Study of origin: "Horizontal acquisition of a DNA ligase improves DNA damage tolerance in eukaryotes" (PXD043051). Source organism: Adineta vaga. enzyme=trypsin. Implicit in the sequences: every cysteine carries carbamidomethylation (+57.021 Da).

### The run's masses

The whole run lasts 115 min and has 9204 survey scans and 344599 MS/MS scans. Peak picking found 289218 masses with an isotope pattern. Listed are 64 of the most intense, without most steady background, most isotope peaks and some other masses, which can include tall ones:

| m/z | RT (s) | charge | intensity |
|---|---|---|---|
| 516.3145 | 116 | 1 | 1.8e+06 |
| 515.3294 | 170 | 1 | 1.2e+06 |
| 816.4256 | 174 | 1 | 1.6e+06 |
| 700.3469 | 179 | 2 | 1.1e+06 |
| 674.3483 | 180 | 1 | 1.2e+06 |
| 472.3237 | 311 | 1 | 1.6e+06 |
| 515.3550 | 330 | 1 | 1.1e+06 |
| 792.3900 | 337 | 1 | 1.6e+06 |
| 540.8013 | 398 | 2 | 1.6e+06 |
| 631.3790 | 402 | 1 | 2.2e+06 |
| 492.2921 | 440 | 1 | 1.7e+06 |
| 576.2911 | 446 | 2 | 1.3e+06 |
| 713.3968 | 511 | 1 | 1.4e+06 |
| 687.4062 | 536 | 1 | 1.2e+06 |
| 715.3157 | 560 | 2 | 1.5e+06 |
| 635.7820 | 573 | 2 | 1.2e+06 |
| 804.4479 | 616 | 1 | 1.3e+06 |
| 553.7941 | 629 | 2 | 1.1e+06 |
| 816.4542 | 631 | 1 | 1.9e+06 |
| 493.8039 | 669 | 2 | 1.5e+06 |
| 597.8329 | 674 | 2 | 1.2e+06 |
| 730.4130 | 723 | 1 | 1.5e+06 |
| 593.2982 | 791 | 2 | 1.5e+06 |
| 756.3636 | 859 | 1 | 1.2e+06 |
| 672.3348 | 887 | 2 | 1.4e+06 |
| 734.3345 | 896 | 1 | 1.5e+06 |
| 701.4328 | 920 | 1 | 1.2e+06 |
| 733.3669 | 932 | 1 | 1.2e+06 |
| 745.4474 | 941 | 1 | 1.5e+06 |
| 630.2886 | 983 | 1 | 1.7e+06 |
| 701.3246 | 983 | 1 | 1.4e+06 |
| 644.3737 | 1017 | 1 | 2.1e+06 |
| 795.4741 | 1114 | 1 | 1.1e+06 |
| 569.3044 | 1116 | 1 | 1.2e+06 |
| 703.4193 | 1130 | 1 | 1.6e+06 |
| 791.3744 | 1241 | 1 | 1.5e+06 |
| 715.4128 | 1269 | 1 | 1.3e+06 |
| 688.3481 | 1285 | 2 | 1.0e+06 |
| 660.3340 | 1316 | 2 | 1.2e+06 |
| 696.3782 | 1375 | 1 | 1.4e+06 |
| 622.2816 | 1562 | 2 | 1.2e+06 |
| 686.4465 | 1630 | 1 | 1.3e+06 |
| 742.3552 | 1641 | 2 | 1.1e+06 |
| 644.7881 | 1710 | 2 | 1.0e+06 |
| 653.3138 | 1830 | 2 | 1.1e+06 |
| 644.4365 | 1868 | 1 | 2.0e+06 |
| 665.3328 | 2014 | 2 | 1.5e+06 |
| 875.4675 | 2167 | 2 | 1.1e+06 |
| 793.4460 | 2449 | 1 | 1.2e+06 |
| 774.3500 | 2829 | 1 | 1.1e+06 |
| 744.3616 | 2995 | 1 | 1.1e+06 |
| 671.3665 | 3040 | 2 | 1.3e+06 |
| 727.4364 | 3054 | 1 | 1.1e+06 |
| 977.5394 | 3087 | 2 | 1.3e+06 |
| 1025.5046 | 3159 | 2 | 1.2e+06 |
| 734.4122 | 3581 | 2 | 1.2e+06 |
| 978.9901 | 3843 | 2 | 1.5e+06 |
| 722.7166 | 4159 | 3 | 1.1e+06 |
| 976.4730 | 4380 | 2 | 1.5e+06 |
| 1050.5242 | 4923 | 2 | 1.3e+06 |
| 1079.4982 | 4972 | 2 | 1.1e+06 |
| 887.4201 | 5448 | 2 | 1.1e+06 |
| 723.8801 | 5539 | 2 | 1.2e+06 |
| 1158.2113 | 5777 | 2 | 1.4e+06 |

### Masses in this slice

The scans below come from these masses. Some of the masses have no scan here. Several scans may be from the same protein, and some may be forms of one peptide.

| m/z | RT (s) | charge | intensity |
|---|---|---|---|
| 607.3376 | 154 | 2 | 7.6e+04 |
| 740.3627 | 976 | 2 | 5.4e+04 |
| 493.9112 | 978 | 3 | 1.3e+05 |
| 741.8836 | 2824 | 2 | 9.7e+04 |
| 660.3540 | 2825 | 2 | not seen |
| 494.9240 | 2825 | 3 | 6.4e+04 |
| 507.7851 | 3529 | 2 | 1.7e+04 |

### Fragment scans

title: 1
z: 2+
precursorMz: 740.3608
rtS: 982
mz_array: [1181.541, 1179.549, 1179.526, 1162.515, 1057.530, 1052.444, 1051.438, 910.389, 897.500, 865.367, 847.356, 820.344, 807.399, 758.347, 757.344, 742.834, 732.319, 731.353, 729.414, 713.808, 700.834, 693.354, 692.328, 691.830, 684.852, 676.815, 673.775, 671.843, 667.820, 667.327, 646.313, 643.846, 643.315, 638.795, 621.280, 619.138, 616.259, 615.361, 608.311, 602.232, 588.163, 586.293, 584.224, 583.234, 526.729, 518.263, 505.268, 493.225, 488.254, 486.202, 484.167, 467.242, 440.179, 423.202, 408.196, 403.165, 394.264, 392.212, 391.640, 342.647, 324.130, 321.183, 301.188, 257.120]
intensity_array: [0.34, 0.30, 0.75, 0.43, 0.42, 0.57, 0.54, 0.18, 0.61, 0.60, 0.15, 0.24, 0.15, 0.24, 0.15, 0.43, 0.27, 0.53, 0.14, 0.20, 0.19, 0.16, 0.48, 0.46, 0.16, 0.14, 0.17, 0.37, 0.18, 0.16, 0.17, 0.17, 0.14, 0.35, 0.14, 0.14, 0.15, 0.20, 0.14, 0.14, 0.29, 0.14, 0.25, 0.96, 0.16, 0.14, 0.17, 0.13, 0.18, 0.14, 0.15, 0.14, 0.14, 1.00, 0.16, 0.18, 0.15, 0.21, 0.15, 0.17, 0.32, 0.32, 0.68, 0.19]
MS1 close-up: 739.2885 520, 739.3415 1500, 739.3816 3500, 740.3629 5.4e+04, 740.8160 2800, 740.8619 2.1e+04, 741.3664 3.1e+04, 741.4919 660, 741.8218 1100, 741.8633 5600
Peak labels:
b4 423.202
b5 583.234
b10 1179.526
y3 301.188
y8 897.500
b8 865.367
b9 M+1 1052.444
b9 1051.438
precursor-H2O++ 731.353
b10-NH3 1162.515
y9 1057.530
y12++ 671.843
b11++ 638.795
b3 324.130
y7-NH3++ 392.212
y5 615.361
b8-H2O 847.356
internal EVCP 486.202
y6 729.414
y11++ 643.315
Putative peptide: HGEVCPANWKPGK
P(correct): 99%
From: Thioredoxin peroxidase (EDS130_LOCUS32781, A0A816BLR5, Adineta ricciae)

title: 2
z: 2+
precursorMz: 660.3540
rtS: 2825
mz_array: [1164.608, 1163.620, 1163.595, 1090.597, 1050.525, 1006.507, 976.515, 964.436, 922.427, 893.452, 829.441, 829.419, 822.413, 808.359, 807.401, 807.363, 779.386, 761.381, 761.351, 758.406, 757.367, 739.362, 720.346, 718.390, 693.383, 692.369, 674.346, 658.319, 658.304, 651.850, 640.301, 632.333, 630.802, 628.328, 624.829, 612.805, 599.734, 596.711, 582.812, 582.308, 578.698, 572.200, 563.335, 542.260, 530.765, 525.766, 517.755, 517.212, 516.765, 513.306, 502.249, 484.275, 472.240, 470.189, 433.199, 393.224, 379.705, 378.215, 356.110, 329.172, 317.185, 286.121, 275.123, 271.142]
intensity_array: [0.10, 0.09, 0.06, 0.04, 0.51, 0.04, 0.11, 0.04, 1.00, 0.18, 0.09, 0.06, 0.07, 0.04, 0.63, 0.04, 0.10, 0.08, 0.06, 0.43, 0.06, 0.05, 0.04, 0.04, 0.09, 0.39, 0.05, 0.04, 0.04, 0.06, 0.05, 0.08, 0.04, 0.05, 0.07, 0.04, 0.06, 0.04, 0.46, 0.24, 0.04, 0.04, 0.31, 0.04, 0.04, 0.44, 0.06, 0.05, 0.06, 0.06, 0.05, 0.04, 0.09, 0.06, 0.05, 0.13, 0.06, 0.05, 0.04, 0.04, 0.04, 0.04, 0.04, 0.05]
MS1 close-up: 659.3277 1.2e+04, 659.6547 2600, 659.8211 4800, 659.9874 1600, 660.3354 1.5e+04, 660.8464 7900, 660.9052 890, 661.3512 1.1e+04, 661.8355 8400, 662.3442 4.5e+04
Peak labels:
y8 922.427
y7 807.401
y9 1050.525
y9++ 525.766
y6 692.369
y5 563.335
y10++ 582.308
y3 393.224
internal LKDD 472.240
b7 757.367
b5 513.306
y9-H2O++ 516.765
y10 1163.595
precursor-NH3++ 651.850
b6 628.328
b7-H2O 739.362
Putative peptide: GVLKDDEGIAFR
P(correct): 99%
From: Thioredoxin peroxidase (EDS130_LOCUS32781, A0A816BLR5, Adineta ricciae)

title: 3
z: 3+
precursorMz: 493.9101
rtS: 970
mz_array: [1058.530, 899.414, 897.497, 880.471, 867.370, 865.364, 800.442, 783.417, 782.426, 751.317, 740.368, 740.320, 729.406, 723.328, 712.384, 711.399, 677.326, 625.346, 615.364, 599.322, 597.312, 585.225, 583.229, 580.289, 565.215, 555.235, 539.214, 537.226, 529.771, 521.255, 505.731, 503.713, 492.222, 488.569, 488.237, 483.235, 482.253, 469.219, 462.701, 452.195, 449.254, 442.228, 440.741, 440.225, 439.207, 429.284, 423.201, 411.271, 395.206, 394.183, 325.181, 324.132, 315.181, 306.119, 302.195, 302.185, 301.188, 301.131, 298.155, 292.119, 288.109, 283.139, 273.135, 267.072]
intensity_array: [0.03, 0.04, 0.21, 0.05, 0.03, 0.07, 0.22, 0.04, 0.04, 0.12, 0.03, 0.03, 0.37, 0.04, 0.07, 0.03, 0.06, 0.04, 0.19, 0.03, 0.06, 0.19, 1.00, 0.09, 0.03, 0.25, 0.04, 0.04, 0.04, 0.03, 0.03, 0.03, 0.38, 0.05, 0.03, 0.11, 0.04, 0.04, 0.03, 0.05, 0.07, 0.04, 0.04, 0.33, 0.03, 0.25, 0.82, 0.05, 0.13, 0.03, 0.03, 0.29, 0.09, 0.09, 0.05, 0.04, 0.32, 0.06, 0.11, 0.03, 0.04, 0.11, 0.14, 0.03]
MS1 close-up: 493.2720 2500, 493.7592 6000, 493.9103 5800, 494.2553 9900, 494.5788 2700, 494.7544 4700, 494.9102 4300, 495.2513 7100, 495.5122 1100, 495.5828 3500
The same neutral mass as scan 1, at another charge and at about the same time. The peaks in common include that scan's b3, b4, b5, b8, y3, y5, y6 and y8.
Peak labels:
b5 583.229
b4 423.201
y6 729.406
y3 301.188
b3 324.132
y4 429.284
a5 555.235
y7 800.442
y8 897.497
y5 615.364
internal NW-CO 273.135
a4 395.206
b7 751.317
internal PAN 283.139
b3-H2O 306.119
internal WK 315.181
y6-NH3 712.384
y8++ 449.254
b8 865.364
internal PANWK 597.312
internal NW 301.131
y4-H2O 411.271
precursor-NH3+++ M+1 488.569
y8-NH3 880.471
y8-NH3++ 440.741
y7-NH3 783.417
a7 723.328
internal PANW 469.219
b5++ 292.119
precursor-NH3+++ 488.237
precursor++ 740.368
b5-H2O 565.215
Putative peptide: HGEVCPANWKPGK
P(correct): 99%
From: Thioredoxin peroxidase (EDS130_LOCUS32781, A0A816BLR5, Adineta ricciae)

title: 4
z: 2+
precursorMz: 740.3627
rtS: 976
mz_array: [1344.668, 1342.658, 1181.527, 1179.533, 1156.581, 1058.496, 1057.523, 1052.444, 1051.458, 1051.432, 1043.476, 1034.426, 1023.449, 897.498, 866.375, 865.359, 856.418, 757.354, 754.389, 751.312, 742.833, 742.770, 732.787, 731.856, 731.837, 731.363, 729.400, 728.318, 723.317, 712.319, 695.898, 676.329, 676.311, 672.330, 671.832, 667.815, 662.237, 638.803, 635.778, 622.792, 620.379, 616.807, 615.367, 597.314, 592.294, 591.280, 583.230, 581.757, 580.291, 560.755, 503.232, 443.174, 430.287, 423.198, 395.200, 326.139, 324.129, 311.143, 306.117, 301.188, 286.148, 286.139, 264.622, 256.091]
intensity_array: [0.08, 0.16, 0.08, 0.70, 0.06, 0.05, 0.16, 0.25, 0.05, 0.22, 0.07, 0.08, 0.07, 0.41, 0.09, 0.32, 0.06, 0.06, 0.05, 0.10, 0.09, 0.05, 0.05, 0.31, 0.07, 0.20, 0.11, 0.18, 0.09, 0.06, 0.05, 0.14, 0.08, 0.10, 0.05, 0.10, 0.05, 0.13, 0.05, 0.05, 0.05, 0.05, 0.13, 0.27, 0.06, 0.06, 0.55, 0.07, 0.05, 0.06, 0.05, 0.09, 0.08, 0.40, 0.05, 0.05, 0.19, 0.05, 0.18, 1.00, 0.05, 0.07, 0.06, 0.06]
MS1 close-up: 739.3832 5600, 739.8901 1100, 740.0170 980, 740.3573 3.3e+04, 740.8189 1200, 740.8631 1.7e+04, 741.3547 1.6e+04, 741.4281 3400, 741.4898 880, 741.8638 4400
The same neutral mass as scan 3, in a different charge state and at about the same time. Recurring here: scan 3's b4, b5, b7, b8, y3, y5, y6 and y8.
Peak labels:
y3 301.188
b10 1179.533
b5 583.230
y8 897.498
b4 423.198
b8 865.359
precursor-NH3++ 731.856
internal PANWK 597.314
b9 1051.432
precursor-H2O++ 731.363
b3 324.129
b3-H2O 306.117
y12 1342.658
y9 1057.523
b11++ 638.803
y5 615.367
y6 729.400
b7 751.312
b9-NH3 1034.426
b10-NH3++ 581.757
a9 1023.449
internal GEV 286.139
y10 1156.581
y12++ 671.832
a4 395.200
Putative peptide: HGEVCPANWKPGK
P(correct): 99%
From: Thioredoxin peroxidase (EDS130_LOCUS32781, A0A816BLR5, Adineta ricciae)

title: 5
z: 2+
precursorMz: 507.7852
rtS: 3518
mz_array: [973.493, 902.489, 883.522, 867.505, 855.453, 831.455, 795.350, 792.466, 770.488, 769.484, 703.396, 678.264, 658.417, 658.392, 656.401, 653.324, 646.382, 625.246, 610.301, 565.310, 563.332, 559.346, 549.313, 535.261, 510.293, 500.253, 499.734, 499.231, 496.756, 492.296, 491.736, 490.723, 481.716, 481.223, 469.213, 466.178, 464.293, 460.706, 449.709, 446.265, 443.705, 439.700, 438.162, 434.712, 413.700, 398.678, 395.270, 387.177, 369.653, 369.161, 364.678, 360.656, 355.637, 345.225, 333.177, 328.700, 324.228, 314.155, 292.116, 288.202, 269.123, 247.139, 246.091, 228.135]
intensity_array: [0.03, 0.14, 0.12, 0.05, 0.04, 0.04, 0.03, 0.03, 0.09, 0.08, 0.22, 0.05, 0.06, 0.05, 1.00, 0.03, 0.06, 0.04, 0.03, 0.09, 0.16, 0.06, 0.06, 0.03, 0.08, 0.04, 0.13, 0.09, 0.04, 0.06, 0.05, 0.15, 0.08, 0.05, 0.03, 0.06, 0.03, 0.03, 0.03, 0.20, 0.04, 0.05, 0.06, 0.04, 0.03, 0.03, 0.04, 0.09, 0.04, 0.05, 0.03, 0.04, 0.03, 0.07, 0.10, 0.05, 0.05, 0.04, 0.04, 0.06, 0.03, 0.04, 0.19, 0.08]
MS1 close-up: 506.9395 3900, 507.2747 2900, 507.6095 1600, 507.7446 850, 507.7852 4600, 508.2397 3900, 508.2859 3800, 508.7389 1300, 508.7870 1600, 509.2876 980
Peak labels:
y6 656.401
y4 446.265
b2 246.091
y8 883.522
y3 333.177
y7 769.484
internal PLLAD 510.293
y5 559.346
y6++ 328.700
internal IPL 324.228
Putative peptide: MNIPLLADK
P(correct): 99%
From: Thioredoxin peroxidase (EDS130_LOCUS32781, A0A816BLR5, Adineta ricciae)

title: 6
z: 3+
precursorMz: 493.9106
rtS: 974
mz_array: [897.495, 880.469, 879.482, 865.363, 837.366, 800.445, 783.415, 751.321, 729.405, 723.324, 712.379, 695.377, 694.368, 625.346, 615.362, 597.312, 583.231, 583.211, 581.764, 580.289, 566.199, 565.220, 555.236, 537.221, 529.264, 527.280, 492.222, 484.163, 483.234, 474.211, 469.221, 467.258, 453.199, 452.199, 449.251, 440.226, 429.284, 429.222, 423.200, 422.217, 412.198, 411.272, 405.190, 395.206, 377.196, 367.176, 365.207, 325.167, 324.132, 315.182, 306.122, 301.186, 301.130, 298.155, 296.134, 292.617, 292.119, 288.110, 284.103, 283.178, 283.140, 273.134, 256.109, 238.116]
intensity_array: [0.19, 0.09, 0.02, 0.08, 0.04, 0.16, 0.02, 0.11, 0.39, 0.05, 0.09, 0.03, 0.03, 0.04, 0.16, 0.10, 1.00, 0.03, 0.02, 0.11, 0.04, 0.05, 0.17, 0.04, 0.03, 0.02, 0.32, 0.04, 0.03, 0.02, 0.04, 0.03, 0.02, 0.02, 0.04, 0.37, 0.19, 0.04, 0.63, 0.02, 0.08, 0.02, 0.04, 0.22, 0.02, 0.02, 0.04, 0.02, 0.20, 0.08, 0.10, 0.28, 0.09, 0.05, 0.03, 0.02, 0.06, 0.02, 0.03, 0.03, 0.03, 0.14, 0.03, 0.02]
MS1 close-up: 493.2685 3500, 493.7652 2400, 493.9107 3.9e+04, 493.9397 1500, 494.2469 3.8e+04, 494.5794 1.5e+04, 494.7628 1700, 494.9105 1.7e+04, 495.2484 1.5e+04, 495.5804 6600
The same neutral mass as scan 4, at another charge and at about the same time. Recurring here: scan 4's b4, b5, b7, b8, y3, y5, y6 and y8.
Peak labels:
b5 583.231
b4 423.200
y6 729.405
y3 301.186
a4 395.206
b3 324.132
y4 429.284
y8 897.495
a5 555.236
y7 800.445
y5 615.362
internal NW-CO 273.134
b7 751.321
b3-H2O 306.122
internal PANWK 597.312
internal NW 301.130
y6-NH3 712.379
y8-NH3 880.469
internal WK 315.182
b8 865.363
b5++ 292.119
a7 723.324
b5-H2O 565.220
internal PANW 469.221
y6++ 365.207
b4-H2O 405.190
y8++ 449.251
a8 837.366
internal NWK 429.222
internal PAN 283.140
y3-H2O 283.178
y9++ 529.264
internal PANWKP 694.368
a3 296.134
y4-H2O 411.272
b10-NH3++ 581.764
y7-NH3 783.415
Putative peptide: HGEVCPANWKPGK
P(correct): 99%
From: Thioredoxin peroxidase (EDS130_LOCUS32781, A0A816BLR5, Adineta ricciae)

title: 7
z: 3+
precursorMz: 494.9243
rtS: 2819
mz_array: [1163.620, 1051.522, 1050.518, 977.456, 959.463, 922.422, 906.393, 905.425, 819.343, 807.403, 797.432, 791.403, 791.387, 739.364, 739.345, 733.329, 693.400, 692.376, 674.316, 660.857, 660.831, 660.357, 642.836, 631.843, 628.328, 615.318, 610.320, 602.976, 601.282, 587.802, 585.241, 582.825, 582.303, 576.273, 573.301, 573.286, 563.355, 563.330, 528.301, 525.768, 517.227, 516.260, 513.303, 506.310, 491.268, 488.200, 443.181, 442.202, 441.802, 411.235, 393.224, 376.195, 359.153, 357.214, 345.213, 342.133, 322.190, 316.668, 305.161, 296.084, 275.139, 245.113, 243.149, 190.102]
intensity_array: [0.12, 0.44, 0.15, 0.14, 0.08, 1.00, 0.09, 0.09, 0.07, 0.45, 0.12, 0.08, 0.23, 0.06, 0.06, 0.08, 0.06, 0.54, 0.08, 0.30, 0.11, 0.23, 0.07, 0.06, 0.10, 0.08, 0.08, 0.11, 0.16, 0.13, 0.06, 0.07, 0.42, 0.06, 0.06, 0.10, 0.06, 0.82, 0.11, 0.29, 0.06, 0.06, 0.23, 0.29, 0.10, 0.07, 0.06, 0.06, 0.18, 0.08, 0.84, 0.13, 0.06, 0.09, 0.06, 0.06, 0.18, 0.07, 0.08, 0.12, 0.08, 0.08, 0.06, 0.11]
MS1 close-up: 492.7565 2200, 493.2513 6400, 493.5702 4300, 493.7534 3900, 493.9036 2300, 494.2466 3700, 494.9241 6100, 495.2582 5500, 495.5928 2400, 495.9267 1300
Relative to scan 2, the neutral mass is about 163.06 Da heavier. Shared peaks include that scan's y5, y6, y7, y8, y9, y9++, y10 and y10++. Moved by the same mass: scan 2's b6 to 791.387 (b7 here).
Peak labels:
y8 922.422
y3 393.224
y5 563.330
y6 692.376
y7 807.403
y10++ 582.303
y12++ M+1 660.857
y9++ 525.768
y4 506.310
y12++ 660.357
b7 791.387
y2 322.190
y9 1050.518
b9 977.456
y3-NH3 376.195
y10 1163.620
internal LKD 357.214
y2-NH3 305.161
b9-H2O 959.463
internal KDDE 488.200
y11++ 631.843
y10-H2O++ 573.301
Putative peptide: YGVLKDDEGIAFR
P(correct): 99%
From: Thioredoxin peroxidase (EDS130_LOCUS32781, A0A816BLR5, Adineta ricciae)

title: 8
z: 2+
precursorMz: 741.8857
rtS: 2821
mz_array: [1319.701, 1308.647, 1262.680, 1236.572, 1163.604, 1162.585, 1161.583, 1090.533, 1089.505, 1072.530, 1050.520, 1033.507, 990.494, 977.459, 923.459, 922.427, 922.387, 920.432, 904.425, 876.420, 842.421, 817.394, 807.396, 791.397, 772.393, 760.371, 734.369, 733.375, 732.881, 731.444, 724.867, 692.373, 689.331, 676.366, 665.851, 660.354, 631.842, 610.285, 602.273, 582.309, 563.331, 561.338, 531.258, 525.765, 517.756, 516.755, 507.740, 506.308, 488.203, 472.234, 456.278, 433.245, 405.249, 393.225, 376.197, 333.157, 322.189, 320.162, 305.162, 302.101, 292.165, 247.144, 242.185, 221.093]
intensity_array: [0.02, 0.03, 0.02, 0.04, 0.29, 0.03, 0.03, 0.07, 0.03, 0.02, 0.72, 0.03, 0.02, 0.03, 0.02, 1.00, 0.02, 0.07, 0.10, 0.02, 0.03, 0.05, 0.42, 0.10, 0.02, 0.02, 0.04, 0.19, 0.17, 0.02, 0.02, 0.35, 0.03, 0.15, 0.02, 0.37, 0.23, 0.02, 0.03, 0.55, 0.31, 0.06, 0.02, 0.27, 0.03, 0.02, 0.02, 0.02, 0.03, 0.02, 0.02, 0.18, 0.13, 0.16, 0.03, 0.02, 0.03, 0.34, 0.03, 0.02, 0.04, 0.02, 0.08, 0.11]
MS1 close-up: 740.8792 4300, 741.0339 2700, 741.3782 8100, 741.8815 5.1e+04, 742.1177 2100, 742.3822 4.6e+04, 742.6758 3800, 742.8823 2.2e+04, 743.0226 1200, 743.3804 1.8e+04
Same neutral mass as scan 7, in a different charge state and at about the same time. Recurring here: scan 7's y7, y8, y9, y9++, y10, y10++, y11++ and y12++.
Peak labels:
y8 922.427
y9 1050.520
y10++ 582.309
y7 807.396
y12++ 660.354
y6 692.373
b3 320.162
y5 563.331
y10 1163.604
y9++ 525.765
y11++ 631.842
precursor-NH3++ 733.375
b4 433.245
precursor-H2O++ 732.881
y3 393.225
b6 676.366
a4 405.249
b2 221.093
y8-H2O 904.425
b7 791.397
internal LK 242.185
b8 920.432
b10 1090.533
b5 561.338
a3 292.165
y2-NH3 305.162
y9-NH3 1033.507
internal KDDE 488.203
y3-NH3 376.197
b12 1308.647
y2 322.189
b11 M+1 1162.585
b9 977.459
b11 1161.583
y9-H2O++ 516.755
y11 1262.680
y12 1319.701
b10-H2O 1072.530
internal DEG 302.101
y4 506.308
Putative peptide: YGVLKDDEGIAFR
P(correct): 99%
From: Thioredoxin peroxidase (EDS130_LOCUS32781, A0A816BLR5, Adineta ricciae)

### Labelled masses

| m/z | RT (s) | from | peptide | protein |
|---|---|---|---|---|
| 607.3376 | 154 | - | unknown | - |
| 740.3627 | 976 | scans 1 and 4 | HGEVCPANWKPGK | Thioredoxin peroxidase (A0A816BLR5) |
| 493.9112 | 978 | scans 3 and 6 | HGEVCPANWKPGK | Thioredoxin peroxidase (A0A816BLR5) |
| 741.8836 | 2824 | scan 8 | YGVLKDDEGIAFR | Thioredoxin peroxidase (A0A816BLR5) |
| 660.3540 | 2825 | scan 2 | GVLKDDEGIAFR | Thioredoxin peroxidase (A0A816BLR5) |
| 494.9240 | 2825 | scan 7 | YGVLKDDEGIAFR | Thioredoxin peroxidase (A0A816BLR5) |
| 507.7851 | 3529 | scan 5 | MNIPLLADK | Thioredoxin peroxidase (A0A816BLR5) |

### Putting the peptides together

- Scans 1, 2, 3, 4, 5, 6, 7 and 8: 4 peptides of Thioredoxin peroxidase (EDS130_LOCUS32781, A0A816BLR5, Adineta ricciae). These scans cover residues 96-104, 112-124 and 165-177 of its 195 residues.